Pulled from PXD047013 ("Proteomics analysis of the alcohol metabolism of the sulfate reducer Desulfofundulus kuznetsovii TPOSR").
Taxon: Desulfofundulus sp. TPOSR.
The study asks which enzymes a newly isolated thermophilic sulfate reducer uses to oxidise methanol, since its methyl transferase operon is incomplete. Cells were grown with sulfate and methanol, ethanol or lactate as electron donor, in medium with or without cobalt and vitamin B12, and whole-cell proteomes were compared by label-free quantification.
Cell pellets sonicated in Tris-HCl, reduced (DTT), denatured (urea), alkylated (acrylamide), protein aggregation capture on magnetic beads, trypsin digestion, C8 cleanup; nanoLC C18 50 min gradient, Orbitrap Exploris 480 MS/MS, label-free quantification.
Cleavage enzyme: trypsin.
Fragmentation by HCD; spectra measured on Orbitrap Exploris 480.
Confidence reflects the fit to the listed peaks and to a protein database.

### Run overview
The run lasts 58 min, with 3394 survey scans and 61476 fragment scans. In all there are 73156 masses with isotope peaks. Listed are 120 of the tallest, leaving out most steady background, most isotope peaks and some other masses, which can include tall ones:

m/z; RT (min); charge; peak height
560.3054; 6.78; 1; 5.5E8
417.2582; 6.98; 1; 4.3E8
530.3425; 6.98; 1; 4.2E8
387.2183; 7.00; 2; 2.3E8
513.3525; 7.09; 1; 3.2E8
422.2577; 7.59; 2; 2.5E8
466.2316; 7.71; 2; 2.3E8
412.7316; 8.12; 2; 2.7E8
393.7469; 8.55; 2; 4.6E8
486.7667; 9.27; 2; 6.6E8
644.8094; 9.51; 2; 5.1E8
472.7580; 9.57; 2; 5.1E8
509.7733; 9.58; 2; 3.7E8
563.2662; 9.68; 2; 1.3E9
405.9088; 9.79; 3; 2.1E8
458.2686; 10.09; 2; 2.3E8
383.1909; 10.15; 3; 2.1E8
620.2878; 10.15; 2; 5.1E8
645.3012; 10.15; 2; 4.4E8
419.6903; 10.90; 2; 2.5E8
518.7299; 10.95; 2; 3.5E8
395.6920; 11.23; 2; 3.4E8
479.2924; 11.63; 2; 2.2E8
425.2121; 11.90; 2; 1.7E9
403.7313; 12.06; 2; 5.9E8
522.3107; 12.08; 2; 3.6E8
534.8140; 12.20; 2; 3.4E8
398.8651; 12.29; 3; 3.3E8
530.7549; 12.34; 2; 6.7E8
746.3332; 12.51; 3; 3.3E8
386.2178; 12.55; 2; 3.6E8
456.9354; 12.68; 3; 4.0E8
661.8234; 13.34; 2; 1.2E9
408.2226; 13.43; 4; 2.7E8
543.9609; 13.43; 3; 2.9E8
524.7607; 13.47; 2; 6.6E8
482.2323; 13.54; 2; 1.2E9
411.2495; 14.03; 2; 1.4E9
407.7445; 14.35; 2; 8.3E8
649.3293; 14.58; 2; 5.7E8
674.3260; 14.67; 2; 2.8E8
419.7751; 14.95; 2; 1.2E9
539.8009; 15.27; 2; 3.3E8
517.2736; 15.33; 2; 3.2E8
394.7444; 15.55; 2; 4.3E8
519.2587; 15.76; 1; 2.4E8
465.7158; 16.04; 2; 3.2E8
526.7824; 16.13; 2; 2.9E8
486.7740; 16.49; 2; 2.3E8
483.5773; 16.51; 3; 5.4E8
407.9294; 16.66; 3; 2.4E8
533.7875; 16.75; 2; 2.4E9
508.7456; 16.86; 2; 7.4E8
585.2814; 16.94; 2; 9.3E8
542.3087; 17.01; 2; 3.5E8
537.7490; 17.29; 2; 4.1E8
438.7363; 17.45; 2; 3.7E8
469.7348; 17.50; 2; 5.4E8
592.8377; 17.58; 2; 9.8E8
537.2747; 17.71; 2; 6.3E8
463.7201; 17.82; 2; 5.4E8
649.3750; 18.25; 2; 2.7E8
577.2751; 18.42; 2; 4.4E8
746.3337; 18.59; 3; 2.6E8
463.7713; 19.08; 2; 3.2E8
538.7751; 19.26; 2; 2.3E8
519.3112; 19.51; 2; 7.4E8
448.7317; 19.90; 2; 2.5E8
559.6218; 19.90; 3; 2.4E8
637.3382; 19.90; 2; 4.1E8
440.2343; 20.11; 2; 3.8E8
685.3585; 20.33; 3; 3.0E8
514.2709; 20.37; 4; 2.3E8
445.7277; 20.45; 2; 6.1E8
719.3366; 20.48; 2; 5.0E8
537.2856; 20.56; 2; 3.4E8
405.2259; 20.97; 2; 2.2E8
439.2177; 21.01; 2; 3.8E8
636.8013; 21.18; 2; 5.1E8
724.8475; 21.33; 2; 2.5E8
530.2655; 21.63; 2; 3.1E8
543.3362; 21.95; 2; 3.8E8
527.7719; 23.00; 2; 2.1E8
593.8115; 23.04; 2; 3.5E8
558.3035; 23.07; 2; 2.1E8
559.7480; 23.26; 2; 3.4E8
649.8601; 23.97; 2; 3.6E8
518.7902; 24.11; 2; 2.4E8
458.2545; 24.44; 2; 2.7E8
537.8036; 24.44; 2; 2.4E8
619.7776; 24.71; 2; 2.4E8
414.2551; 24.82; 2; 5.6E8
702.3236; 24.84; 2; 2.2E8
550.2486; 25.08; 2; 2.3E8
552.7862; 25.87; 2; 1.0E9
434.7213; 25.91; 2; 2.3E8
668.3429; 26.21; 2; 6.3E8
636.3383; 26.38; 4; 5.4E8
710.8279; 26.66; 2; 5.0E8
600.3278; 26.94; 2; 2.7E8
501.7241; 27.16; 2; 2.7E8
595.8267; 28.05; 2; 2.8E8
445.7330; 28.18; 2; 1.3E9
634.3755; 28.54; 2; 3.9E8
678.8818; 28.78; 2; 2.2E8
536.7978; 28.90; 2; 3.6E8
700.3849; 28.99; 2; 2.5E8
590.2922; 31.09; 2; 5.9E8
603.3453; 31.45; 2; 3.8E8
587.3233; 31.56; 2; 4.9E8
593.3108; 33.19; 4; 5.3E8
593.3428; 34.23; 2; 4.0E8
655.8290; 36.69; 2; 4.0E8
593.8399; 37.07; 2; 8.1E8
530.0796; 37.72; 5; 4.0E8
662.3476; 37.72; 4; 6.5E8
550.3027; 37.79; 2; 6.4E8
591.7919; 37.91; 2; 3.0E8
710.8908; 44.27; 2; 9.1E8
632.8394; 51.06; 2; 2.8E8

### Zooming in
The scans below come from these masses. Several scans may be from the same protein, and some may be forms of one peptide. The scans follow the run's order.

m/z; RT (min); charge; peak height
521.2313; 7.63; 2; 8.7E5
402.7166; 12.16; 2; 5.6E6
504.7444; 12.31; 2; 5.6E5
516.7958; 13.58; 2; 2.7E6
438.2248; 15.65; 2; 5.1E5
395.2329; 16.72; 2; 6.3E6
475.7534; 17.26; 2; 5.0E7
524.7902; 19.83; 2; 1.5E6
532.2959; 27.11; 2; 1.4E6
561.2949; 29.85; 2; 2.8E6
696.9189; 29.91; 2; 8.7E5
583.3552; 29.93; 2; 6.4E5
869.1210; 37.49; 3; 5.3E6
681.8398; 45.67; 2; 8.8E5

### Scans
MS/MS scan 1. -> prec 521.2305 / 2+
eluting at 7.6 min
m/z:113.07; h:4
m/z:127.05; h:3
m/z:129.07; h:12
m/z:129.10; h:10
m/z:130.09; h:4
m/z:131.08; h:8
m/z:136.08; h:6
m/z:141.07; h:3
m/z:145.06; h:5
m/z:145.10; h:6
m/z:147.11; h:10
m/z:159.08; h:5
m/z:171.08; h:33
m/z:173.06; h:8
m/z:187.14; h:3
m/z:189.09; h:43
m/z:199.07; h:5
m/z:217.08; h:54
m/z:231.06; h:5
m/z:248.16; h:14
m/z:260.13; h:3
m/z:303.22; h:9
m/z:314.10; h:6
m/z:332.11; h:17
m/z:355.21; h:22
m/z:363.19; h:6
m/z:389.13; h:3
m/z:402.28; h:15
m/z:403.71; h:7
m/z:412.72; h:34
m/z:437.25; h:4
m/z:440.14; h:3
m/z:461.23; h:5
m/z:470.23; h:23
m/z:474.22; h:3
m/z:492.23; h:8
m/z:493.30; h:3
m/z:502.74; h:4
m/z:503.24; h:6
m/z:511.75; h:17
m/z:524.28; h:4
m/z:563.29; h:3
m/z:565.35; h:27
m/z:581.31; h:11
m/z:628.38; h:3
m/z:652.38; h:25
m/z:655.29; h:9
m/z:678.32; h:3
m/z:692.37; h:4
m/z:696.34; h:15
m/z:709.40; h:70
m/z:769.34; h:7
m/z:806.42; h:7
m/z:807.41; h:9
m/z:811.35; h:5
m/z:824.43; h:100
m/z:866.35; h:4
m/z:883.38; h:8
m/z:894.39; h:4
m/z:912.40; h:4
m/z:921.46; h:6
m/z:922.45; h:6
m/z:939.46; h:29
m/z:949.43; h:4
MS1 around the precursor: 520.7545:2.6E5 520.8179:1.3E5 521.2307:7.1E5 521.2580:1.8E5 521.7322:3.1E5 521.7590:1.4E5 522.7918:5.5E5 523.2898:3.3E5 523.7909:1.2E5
Sequence: GTNNYEDTK (highly likely)
Protein: Malate dehydrogenase (mdh, A0A1M6BJ77, Desulfofundulus thermosubterraneus)
Fragment assignments:
mz,ion
129.10,y_1-H2O
130.09,y_1-NH3
131.08,a_2
136.08,immonium Y
141.07,b_2-H2O
147.11,y_1
159.08,b_2
248.16,y_2
363.19,y_3
474.22,y_4-H2O
492.23,y_4
655.29,y_5
769.34,y_6
866.35,y_7-NH3
883.38,y_7

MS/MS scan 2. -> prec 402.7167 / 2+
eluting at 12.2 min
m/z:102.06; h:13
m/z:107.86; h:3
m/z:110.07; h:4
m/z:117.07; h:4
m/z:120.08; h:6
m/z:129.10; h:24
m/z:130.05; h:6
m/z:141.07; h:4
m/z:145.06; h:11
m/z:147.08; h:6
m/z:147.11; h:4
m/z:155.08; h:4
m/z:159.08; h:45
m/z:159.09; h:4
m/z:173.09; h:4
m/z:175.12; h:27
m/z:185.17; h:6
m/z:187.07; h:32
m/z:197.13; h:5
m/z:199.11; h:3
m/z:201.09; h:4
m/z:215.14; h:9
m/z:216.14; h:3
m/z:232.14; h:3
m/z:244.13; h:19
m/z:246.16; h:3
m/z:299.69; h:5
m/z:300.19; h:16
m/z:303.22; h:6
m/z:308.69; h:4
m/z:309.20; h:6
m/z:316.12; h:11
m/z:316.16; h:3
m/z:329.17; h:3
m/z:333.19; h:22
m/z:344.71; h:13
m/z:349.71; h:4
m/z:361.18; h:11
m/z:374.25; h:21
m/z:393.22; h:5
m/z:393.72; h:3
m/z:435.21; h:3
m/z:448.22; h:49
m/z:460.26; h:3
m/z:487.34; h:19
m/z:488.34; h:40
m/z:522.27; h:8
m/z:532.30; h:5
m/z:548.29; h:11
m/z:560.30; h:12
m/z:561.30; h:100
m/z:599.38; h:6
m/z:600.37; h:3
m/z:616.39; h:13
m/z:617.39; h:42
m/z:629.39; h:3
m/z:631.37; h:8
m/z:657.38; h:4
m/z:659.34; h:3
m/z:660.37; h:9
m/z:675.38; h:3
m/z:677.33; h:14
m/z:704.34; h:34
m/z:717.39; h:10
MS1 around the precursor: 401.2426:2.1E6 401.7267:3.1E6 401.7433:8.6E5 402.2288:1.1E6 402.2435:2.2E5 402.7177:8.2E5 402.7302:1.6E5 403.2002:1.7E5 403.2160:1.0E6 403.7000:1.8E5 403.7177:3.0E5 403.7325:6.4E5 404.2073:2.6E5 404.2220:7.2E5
Sequence: SGVLDSAR (almost certain)
Protein: Malate dehydrogenase (mdh, A0A1M6BJ77, Desulfofundulus thermosubterraneus)
Fragment assignments:
mz,ion
117.07,a_2
145.06,b_2
175.12,y_1
216.14,a_3
244.13,b_3
246.16,y_2
316.16,y_3-NH3
333.19,y_3
448.22,y_4
561.30,y_5
660.37,y_6
717.39,y_7

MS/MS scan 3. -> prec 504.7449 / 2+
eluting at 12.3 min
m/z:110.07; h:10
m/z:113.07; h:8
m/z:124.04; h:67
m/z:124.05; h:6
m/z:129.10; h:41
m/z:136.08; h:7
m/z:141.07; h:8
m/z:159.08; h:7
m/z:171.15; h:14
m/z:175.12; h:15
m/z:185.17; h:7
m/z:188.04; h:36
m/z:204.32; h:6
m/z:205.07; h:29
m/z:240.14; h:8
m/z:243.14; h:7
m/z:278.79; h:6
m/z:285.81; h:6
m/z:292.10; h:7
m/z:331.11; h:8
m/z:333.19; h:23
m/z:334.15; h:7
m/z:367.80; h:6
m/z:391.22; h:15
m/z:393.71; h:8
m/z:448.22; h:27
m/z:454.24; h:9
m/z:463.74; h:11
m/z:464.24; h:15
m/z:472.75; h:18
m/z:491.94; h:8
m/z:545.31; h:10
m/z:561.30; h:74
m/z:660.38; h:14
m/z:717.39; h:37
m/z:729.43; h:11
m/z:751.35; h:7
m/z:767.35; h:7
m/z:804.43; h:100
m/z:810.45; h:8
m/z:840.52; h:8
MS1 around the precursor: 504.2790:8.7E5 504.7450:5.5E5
Relative to scan 2, this peptide measures about 204.06 Da heavier. Recurring here: that scan's y_1, y_3, y_4, y_5, y_6 and y_7.
Sequence: GM(+15.99)SGVLDSAR (almost certain)
Protein: Malate dehydrogenase (mdh, A0A1M6BJ77, Desulfofundulus thermosubterraneus)
Fragment assignments:
mz,ion
141.07,b_2-CH4SO
159.08,internal-SA
175.12,y_1
205.07,b_2
292.10,b_3
331.11,b_4-H2O
333.19,y_3
393.71,y_8-H2O^2
448.22,y_4
472.75,precursor-CH4SO^2
561.30,y_5
660.38,y_6
717.39,y_7
804.43,y_8

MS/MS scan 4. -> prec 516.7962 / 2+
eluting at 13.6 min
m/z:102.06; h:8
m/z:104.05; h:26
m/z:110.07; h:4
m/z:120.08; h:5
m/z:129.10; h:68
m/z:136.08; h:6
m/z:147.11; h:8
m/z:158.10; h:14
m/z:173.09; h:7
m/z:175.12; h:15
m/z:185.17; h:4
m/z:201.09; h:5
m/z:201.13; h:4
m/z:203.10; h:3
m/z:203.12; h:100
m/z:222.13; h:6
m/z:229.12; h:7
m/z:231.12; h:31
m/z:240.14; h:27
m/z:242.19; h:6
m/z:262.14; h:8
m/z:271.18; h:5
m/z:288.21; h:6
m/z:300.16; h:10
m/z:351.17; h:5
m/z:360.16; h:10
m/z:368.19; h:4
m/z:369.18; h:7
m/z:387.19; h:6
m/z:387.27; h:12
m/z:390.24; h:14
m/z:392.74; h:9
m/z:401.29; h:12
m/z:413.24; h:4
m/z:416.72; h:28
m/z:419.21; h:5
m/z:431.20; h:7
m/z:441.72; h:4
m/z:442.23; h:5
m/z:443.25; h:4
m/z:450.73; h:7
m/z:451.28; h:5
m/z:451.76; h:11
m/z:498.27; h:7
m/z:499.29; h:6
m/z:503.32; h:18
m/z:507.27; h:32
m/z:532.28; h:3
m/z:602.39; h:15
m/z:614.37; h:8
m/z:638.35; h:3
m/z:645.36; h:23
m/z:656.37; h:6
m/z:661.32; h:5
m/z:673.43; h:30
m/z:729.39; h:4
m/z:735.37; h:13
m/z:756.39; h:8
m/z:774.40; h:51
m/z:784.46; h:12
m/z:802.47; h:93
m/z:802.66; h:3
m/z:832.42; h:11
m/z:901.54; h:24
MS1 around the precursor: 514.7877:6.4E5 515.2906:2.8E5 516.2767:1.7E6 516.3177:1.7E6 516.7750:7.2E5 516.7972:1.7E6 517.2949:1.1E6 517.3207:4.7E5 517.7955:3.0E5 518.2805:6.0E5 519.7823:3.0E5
Sequence: MVEAVLKDK (almost certain)
Protein: Malate dehydrogenase (mdh, A0A1M6BJ77, Desulfofundulus thermosubterraneus)
Fragment assignments:
mz,ion
102.06,immonium E
104.05,immonium M
129.10,y_1-H2O
147.11,y_1
173.09,internal-EA-CO
201.09,internal-EA
201.13,internal-VE-CO
203.12,a_2
229.12,internal-VE
231.12,b_2
242.19,internal-LK
262.14,y_2
300.16,internal-VEA
360.16,b_3
390.24,y_3
392.74,y_7-H2O^2
413.24,internal-EAVL
431.20,b_4
451.28,y_8^2
503.32,y_4
602.39,y_5
673.43,y_6
784.46,y_7-H2O
802.47,y_7
901.54,y_8

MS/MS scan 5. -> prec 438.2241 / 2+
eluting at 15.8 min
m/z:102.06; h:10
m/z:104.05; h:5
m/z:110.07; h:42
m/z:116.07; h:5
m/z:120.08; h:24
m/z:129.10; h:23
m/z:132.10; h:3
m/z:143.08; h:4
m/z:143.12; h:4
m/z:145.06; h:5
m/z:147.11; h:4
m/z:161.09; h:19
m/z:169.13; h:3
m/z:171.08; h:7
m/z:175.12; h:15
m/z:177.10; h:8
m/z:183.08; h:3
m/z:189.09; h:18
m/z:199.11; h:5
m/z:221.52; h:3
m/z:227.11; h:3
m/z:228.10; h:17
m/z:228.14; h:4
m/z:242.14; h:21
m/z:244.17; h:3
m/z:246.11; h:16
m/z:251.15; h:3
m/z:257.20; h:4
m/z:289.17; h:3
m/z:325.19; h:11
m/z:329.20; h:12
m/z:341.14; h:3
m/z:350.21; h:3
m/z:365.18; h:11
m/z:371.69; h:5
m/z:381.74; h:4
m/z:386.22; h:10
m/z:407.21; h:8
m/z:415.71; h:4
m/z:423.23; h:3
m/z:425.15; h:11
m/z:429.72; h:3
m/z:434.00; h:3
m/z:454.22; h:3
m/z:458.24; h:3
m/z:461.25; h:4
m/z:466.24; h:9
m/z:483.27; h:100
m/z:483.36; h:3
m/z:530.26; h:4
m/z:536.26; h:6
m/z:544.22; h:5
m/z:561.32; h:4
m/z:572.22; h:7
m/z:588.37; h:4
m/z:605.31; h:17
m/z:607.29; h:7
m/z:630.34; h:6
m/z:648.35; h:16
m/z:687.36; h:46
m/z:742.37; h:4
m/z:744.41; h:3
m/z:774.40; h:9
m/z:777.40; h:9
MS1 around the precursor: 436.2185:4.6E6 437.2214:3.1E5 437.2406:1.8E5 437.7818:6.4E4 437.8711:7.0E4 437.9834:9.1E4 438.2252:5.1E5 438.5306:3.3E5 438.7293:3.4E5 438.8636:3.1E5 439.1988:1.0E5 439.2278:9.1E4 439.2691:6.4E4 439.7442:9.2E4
Sequence: TSGFPPNR (almost certain)
Protein: Malate dehydrogenase (mdh, A0A1M6BJ77, Desulfofundulus thermosubterraneus)
Fragment assignments:
mz,ion
120.08,immonium F
145.06,internal-SG
161.09,a_2
171.08,b_2-H2O
175.12,y_1
189.09,b_2
228.10,b_3-H2O
242.14,y_4^2
246.11,b_3
289.17,y_2
386.22,y_3
466.24,y_4-NH3
483.27,y_4
630.34,y_5
687.36,y_6
774.40,y_7

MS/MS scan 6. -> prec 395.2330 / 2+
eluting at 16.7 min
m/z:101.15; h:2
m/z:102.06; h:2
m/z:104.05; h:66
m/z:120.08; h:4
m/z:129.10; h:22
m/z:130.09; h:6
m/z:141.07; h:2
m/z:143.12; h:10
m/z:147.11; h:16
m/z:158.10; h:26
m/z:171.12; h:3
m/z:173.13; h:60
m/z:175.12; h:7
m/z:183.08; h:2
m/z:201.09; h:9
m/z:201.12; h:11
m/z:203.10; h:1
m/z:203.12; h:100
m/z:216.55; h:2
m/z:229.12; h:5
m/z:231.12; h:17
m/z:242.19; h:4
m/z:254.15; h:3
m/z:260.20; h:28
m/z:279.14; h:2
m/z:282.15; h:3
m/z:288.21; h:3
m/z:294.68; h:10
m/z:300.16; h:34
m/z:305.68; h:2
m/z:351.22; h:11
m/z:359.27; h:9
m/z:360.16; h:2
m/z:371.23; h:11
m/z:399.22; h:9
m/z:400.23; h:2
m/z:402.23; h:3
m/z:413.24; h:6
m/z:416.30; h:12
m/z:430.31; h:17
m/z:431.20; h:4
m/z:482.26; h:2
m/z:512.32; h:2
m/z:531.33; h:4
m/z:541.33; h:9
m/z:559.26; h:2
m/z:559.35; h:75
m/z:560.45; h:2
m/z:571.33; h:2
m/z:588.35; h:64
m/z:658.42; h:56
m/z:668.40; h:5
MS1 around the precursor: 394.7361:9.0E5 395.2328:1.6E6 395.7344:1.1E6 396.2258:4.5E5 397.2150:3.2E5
Against scan 4, this peptide measures about 243.13 Da lighter. The peaks in common include scan 4's b_2, b_3, b_4 and y_1. Moved by the same mass: scan 4's y_4 to 260.20 (y_2 here), y_5 to 359.27 (y_3 here), y_6 to 430.31 (y_4 here), y_7 to 559.35 (y_5 here), y_8 to 658.42 (y_6 here).
Sequence: MVEAVLK (almost certain)
Protein: Malate dehydrogenase (mdh, A0A1M6BJ77, Desulfofundulus thermosubterraneus)
Fragment assignments:
mz,ion
102.06,immonium E
104.05,immonium M
129.10,y_1-H2O
130.09,y_1-NH3
143.12,internal-AV-CO
147.11,y_1
171.12,internal-AV
183.08,internal-EA-H2O
201.09,internal-EA
201.12,internal-VE-CO
203.12,a_2
229.12,internal-VE
231.12,b_2
242.19,y_2-H2O
260.20,y_2
282.15,internal-VEA-H2O
300.16,internal-VEA
359.27,y_3
360.16,b_3
399.22,internal-VEAV
413.24,internal-EAVL
430.31,y_4
431.20,b_4
541.33,y_5-H2O
559.35,y_5
658.42,y_6

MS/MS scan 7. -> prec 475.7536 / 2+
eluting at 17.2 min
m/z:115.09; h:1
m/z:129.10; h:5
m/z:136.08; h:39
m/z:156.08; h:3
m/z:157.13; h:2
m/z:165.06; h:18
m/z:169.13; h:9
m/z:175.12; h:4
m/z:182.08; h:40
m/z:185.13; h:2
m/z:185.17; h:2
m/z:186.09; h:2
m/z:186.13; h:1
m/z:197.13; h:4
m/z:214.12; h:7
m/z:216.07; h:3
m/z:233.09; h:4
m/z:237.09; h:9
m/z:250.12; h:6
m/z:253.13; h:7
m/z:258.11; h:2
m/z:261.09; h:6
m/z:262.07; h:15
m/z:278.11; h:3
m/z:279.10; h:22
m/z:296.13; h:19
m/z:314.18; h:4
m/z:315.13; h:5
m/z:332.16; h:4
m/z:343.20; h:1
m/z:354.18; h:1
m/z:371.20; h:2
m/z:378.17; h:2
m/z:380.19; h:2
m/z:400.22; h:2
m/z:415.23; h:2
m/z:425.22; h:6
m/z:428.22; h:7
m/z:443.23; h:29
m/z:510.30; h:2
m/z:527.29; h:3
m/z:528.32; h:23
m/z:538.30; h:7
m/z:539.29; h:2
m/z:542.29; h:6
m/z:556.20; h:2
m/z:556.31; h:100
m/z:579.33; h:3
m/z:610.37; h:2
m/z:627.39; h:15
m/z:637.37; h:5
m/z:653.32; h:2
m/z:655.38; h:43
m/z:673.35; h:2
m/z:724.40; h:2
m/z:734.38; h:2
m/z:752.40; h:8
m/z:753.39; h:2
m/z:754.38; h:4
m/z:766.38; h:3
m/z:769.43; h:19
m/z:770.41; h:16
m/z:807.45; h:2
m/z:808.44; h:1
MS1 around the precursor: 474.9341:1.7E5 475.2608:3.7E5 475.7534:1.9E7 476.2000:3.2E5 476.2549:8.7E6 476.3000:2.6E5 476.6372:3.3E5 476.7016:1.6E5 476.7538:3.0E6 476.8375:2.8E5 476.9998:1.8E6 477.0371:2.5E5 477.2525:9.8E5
Sequence: KGGAEIVNY (almost certain)
Protein: Malate dehydrogenase (mdh, A0A1M6BJ77, Desulfofundulus thermosubterraneus)
Fragment assignments:
mz,ion
136.08,immonium Y
182.08,y_1
186.09,internal-GGA
186.13,b_2
214.12,internal-VN
258.11,internal-GAE
278.11,y_2-H2O
279.10,y_2-NH3
296.13,y_2
314.18,b_4
315.13,internal-GGAE
371.20,internal-GAEI
378.17,y_3-NH3
415.23,a_5
425.22,b_5-H2O
443.23,b_5
528.32,a_6
538.30,b_6-H2O
556.31,b_6
627.39,a_7
637.37,b_7-H2O
655.38,b_7
752.40,b_8-NH3
769.43,b_8

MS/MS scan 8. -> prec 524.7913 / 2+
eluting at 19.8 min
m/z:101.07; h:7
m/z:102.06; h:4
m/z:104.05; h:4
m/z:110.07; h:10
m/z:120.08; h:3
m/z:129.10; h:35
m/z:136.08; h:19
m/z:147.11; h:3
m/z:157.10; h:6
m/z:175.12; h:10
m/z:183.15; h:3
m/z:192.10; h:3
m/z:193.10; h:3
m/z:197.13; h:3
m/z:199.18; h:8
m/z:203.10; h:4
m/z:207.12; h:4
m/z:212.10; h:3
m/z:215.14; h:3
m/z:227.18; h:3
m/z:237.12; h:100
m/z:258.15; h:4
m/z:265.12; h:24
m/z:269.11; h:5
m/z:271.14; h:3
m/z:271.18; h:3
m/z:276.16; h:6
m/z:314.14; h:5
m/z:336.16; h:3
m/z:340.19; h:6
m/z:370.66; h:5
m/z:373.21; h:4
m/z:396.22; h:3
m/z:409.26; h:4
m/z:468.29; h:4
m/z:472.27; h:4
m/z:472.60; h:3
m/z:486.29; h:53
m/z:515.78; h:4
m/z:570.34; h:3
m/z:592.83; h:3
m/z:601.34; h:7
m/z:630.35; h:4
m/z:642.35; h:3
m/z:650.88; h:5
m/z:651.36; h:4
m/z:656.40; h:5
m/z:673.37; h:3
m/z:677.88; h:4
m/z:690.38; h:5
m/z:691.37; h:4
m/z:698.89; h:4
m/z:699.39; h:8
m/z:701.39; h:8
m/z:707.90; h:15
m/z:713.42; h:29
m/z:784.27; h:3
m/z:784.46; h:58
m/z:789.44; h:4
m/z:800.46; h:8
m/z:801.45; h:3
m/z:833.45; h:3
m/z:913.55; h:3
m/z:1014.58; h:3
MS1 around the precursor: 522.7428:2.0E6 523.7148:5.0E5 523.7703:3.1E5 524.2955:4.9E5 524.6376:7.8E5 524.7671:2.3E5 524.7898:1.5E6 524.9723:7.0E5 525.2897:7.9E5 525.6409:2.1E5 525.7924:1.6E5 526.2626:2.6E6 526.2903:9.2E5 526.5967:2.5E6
Sequence: TYAGGIPIEK (almost certain)
Protein: Malate dehydrogenase (mdh, A0A1M6BJ77, Desulfofundulus thermosubterraneus)
Fragment assignments:
mz,ion
102.06,immonium E
129.10,y_1-H2O
136.08,immonium Y
147.11,y_1
237.12,a_2
258.15,y_2-H2O
265.12,b_2
276.16,y_2
336.16,b_3
340.19,internal-PIE
468.29,y_4-H2O
486.29,y_4
656.40,y_6
713.42,y_7
784.46,y_8

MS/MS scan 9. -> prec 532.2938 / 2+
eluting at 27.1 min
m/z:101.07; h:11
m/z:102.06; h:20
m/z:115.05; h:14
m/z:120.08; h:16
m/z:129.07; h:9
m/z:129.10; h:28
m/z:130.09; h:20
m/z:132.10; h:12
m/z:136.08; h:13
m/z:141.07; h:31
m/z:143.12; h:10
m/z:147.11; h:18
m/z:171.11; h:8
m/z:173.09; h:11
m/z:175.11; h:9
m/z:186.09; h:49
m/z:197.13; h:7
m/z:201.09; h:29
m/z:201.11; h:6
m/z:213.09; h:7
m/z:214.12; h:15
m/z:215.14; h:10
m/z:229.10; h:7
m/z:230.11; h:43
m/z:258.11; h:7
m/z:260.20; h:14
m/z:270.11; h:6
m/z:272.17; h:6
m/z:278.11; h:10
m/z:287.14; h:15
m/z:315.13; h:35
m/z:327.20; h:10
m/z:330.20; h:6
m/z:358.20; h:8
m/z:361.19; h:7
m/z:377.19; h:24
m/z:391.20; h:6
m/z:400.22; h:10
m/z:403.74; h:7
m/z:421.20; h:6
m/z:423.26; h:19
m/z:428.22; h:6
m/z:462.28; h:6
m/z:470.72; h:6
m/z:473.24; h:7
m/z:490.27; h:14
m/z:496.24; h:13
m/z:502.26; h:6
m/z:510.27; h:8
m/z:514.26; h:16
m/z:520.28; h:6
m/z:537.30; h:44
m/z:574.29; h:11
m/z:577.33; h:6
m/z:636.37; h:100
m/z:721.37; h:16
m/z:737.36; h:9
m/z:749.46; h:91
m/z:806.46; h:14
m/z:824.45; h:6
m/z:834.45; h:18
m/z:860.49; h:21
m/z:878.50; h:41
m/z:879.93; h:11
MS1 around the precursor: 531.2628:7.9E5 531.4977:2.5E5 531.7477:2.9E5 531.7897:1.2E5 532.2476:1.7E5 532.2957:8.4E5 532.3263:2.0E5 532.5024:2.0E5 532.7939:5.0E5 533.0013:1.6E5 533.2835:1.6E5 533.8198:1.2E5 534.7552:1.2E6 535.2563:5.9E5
Sequence: GGAEIVNYLK (almost certain)
Protein: Malate dehydrogenase (mdh, A0A1M6BJ77, Desulfofundulus thermosubterraneus)
Fragment assignments:
mz,ion
101.07,internal-GA-CO
102.06,immonium E
115.05,b_2
129.07,internal-GA
129.10,y_1-H2O
130.09,y_1-NH3
136.08,immonium Y
147.11,y_1
173.09,internal-AE-CO
186.09,b_3
201.09,internal-AE
214.12,internal-VN
258.11,internal-GAE
260.20,y_2
278.11,internal-NY
287.14,a_4
315.13,b_4
327.20,internal-IVN
377.19,internal-VNY
391.20,internal-NYL
400.22,a_5
423.26,y_3
428.22,b_5
490.27,internal-IVNY
520.28,y_4-NH3
537.30,y_4
636.37,y_5
749.46,y_6
860.49,y_7-H2O
878.50,y_7

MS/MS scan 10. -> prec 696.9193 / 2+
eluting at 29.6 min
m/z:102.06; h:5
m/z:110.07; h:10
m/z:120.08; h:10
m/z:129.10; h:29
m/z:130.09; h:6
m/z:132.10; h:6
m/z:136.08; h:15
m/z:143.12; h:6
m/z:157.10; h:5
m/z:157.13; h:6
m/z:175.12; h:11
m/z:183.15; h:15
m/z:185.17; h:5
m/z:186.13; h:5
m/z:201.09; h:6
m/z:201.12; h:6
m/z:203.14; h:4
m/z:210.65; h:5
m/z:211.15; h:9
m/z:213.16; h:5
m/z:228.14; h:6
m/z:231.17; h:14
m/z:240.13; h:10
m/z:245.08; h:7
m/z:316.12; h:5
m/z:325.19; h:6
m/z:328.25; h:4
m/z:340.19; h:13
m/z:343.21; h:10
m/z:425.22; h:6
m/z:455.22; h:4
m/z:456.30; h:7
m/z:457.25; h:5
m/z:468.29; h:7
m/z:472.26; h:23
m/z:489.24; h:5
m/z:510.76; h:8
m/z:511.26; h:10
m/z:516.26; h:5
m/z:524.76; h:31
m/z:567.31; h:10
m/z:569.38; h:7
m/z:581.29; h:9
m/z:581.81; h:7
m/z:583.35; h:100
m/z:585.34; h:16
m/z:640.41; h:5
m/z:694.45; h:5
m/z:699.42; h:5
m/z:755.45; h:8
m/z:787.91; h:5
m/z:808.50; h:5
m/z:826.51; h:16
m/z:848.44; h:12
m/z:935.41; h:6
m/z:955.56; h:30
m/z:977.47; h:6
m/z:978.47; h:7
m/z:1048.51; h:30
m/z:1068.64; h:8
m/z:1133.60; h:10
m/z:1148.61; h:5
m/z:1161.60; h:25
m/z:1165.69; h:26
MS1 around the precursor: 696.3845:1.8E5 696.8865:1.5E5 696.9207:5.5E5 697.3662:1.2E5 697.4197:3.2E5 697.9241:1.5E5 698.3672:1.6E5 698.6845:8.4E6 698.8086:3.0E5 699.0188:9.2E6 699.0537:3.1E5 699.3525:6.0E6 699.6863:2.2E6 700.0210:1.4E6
Sequence: GGIPIEKLIPAER (almost certain)
Protein: Malate dehydrogenase (mdh, A0A1M6BJ77, Desulfofundulus thermosubterraneus)
Fragment assignments:
mz,ion
102.06,immonium E
175.12,y_1
228.14,b_3
325.19,b_4
340.19,internal-PIE
455.22,y_4-NH3
468.29,internal-PIEK
472.26,y_4
567.31,b_6
583.35,y_10^2
585.34,y_5
694.45,internal-PIEKLI
808.50,b_8
826.51,y_7
955.56,y_8
1068.64,y_9
1165.69,y_10

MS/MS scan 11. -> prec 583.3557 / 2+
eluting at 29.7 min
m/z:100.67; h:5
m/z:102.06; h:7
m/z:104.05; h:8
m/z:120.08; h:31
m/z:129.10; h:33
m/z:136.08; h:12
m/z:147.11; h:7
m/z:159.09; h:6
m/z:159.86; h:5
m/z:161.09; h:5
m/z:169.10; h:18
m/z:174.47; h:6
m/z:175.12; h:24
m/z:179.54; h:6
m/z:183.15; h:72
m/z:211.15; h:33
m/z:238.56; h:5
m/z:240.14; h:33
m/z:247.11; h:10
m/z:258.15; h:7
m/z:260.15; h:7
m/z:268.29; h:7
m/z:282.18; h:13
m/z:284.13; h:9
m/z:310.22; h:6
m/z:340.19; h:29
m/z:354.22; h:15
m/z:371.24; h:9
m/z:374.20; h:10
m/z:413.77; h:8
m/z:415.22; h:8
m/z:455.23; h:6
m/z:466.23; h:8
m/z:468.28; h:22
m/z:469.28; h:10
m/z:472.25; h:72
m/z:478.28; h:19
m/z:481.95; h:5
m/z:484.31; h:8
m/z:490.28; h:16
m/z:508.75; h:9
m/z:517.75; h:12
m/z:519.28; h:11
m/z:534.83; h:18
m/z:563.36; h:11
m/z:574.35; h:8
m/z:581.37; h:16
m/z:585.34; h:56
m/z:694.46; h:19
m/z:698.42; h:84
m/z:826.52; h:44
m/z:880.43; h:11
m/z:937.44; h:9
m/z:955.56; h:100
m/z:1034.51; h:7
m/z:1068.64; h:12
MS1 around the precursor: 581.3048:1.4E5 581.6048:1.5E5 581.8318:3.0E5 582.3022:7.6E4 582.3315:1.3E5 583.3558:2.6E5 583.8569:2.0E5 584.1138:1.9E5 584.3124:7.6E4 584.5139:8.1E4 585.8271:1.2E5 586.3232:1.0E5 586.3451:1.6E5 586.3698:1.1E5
Against scan 10, the neutral mass is about 227.13 Da lighter. The two peak together, so the shorter may have broken off the longer in the ion source. Shared peaks include scan 10's y_1, y_4, y_5, y_7, y_8 and y_9. Moved by the same mass: scan 10's b_8 to 581.37 (b_5 here).
Sequence: PIEKLIPAER (almost certain)
Protein: Malate dehydrogenase (mdh, A0A1M6BJ77, Desulfofundulus thermosubterraneus)
Fragment assignments:
mz,ion
102.06,immonium E
169.10,internal-PA
175.12,y_1
183.15,a_2
211.15,b_2
240.14,internal-EK-H2O
258.15,internal-EK
282.18,b_5-H2O^2
340.19,b_3
455.23,y_4-NH3
468.28,b_4
469.28,y_8-H2O^2
472.25,y_4
478.28,y_8^2
484.31,internal-IEKL
534.83,y_9^2
563.36,b_5-H2O
574.35,precursor-H2O^2
581.37,b_5
585.34,y_5
694.46,b_6
698.42,y_6
826.52,y_7
955.56,y_8
1068.64,y_9

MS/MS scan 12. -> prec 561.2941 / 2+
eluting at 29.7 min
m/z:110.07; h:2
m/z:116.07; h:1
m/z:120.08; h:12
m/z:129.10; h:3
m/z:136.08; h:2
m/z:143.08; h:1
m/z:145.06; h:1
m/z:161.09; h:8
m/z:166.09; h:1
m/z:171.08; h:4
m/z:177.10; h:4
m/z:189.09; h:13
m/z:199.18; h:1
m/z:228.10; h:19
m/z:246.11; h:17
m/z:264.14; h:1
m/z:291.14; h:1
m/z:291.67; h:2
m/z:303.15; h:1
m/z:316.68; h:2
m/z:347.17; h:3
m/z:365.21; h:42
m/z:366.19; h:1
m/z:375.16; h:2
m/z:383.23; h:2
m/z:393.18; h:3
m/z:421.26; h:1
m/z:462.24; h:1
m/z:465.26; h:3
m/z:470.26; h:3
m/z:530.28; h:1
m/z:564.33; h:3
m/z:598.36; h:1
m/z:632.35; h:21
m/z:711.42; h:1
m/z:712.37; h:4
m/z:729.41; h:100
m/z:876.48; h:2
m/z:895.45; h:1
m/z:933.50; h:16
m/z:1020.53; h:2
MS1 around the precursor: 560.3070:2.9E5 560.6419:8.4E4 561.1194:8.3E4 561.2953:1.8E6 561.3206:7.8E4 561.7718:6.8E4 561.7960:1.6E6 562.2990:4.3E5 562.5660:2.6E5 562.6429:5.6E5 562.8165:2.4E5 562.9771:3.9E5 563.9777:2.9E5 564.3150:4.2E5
Against scan 5, the neutral mass is about 246.14 Da heavier. The peaks in common include that scan's b_2 and b_3. Shifted by that mass, divided by the ion's charge: scan 5's y_1 to 421.26 (y_3 here), y_3 to 632.35 (y_5 here), y_4 to 729.41 (y_6 here), y_4^2 to 365.21 (y_6^2 here), y_5 to 876.48 (y_7 here).
Sequence: TSGFPPNRVF (almost certain)
Protein: Malate dehydrogenase (mdh, A0A1M6BJ77, Desulfofundulus thermosubterraneus)
Fragment assignments:
mz,ion
120.08,immonium F
145.06,internal-SG
161.09,a_2
166.09,y_1
171.08,b_2-H2O
189.09,b_2
228.10,b_3-H2O
246.11,b_3
316.68,y_5^2
365.21,y_6^2
375.16,b_4-H2O
393.18,b_4
421.26,y_3
465.26,internal-PPNR
564.33,internal-PPNRV
632.35,y_5
712.37,y_6-NH3
729.41,y_6
876.48,y_7
933.50,y_8
1020.53,y_9

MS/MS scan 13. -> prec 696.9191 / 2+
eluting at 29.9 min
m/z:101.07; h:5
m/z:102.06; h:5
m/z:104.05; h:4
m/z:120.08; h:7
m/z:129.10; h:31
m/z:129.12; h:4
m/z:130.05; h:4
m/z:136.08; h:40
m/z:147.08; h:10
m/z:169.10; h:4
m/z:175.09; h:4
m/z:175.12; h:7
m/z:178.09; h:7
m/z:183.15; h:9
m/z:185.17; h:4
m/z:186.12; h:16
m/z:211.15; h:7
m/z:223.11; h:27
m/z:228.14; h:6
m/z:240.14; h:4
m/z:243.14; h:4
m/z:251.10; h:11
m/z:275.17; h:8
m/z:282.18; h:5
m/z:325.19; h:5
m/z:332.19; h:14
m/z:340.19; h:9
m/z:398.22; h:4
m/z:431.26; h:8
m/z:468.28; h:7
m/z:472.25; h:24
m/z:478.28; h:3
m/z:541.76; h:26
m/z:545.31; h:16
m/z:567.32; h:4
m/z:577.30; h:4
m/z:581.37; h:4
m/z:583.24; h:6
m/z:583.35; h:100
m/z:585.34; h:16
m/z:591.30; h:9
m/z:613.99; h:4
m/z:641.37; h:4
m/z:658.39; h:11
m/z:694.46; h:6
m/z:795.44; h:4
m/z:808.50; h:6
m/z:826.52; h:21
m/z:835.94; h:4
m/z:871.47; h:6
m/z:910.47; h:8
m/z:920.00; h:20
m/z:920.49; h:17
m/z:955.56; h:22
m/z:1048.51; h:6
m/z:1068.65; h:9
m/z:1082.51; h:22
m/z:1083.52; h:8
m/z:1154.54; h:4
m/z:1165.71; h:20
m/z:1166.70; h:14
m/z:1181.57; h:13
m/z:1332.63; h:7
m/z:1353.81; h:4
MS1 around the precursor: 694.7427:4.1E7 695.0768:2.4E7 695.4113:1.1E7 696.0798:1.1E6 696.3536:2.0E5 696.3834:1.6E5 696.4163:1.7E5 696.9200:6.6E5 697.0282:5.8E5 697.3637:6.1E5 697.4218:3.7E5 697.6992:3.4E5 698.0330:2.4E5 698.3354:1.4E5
The same precursor as scan 10 and at about the same time. Recurring here: scan 10's y_1, y_4, y_5, y_7, y_8, y_9, y_10 and y_10^2.
Sequence: GGIPIEKLIPAER (almost certain)
Protein: Malate dehydrogenase (mdh, A0A1M6BJ77, Desulfofundulus thermosubterraneus)
Fragment assignments:
mz,ion
102.06,immonium E
129.12,immonium R
175.12,y_1
228.14,b_3
282.18,internal-IPA
325.19,b_4
340.19,internal-PIE
468.28,internal-PIEK
472.25,y_4
478.28,y_8^2
567.32,b_6
581.37,internal-PIEKL
583.35,y_10^2
585.34,y_5
694.46,internal-PIEKLI
808.50,b_8
826.52,y_7
955.56,y_8
1068.65,y_9
1165.71,y_10

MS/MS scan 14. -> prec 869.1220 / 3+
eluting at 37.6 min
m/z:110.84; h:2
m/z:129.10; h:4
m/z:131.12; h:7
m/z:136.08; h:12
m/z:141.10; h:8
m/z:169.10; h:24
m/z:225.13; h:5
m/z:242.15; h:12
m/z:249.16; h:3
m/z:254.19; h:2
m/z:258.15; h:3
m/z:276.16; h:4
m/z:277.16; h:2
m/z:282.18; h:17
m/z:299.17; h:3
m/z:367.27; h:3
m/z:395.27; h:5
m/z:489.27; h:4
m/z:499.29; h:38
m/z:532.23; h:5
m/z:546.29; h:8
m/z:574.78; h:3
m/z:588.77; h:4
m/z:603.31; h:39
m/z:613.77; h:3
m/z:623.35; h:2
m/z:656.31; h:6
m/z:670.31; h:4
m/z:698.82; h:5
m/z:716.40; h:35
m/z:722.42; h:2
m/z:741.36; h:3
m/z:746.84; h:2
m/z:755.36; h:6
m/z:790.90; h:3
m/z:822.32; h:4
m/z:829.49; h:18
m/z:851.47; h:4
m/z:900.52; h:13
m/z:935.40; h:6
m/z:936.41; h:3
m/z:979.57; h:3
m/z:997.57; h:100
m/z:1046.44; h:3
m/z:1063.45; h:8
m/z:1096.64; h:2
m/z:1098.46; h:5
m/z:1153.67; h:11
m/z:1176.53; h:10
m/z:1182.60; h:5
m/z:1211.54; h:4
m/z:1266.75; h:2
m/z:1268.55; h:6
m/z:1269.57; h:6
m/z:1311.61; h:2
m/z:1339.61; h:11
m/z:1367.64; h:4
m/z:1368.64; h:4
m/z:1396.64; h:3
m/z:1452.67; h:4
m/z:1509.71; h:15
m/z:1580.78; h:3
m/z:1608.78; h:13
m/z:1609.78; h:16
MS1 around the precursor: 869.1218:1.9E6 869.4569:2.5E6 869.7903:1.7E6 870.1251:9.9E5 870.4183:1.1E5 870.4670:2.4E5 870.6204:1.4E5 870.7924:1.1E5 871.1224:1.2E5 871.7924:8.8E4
Sequence: LQGEYGYHDIYLGVPAIIGGGGVEK (almost certain)
Protein: Malate dehydrogenase (mdh, A0A1M6BJ77, Desulfofundulus thermosubterraneus)
Fragment assignments:
mz,ion
129.10,y_1-H2O
136.08,immonium Y
141.10,internal-PA-CO
169.10,internal-PA
225.13,b_2-NH3
242.15,b_2
249.16,internal-IY-CO
258.15,y_2-H2O
276.16,y_2
277.16,internal-IY
282.18,internal-PAI
299.17,b_3
395.27,internal-PAII
489.27,y_5
499.29,y_11^2
532.23,b_9^2
546.29,y_6
588.77,b_10^2
603.31,y_7
670.31,b_11^2
716.40,y_8
746.84,b_13-NH3^2
755.36,b_13^2
829.49,y_9
900.52,y_10
979.57,y_11-H2O
997.57,y_11
1046.44,b_9-NH3
1063.45,b_9
1096.64,y_12
1153.67,y_13
1176.53,b_10
1182.60,y_23^2
1266.75,y_14
1311.61,a_11
1339.61,b_11
1452.67,b_12
1509.71,b_13
1580.78,a_14
1608.78,b_14
1609.78,b_14 M+1

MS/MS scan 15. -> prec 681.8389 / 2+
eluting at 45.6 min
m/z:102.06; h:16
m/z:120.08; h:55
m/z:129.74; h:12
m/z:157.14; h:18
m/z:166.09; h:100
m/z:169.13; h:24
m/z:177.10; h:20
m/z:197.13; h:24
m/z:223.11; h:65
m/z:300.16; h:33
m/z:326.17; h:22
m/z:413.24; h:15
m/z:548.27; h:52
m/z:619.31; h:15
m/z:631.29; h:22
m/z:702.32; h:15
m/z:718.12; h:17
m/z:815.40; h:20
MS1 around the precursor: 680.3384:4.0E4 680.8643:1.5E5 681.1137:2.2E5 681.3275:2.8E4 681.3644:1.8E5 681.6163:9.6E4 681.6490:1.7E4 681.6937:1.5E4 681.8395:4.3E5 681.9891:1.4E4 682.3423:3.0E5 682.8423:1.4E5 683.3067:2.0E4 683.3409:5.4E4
Sequence: ALDLMEAAPVEGF (almost certain)
Protein: Malate dehydrogenase (mdh, A0A1M6BJ77, Desulfofundulus thermosubterraneus)
Fragment assignments:
mz,ion
102.06,immonium E
120.08,immonium F
157.14,a_2
166.09,y_1
169.13,internal-PV-CO
197.13,internal-PV
223.11,y_2
300.16,b_3
326.17,internal-PVE
413.24,b_4
548.27,y_5
619.31,y_6
815.40,b_8

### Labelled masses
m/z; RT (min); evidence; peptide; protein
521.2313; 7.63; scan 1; GTNNYEDTK; mdh
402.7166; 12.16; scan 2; SGVLDSAR; mdh
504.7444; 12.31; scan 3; GM(+15.99)SGVLDSAR; mdh
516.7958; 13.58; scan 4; MVEAVLKDK; mdh
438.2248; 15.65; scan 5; TSGFPPNR; mdh
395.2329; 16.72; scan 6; MVEAVLK; mdh
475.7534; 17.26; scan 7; KGGAEIVNY; mdh
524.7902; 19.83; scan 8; TYAGGIPIEK; mdh
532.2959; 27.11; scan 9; GGAEIVNYLK; mdh
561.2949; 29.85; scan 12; TSGFPPNRVF; mdh
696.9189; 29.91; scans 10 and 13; GGIPIEKLIPAER; mdh
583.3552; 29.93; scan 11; PIEKLIPAER; mdh
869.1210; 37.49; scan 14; LQGEYGYHDIYLGVPAIIGGGGVEK; mdh
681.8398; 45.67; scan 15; ALDLMEAAPVEGF; mdh

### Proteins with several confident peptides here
- Scans 1, 2, 3, 4, 5, 6, 7, 8, 9, 10, 11, 12, 13, 14 and 15: 14 peptides of Malate dehydrogenase (mdh, A0A1M6BJ77, Desulfofundulus thermosubterraneus). These scans cover residues 44-56, 62-70, 133-152, 187-202, 212-222, 237-245 and 255-279 of its 310 residues.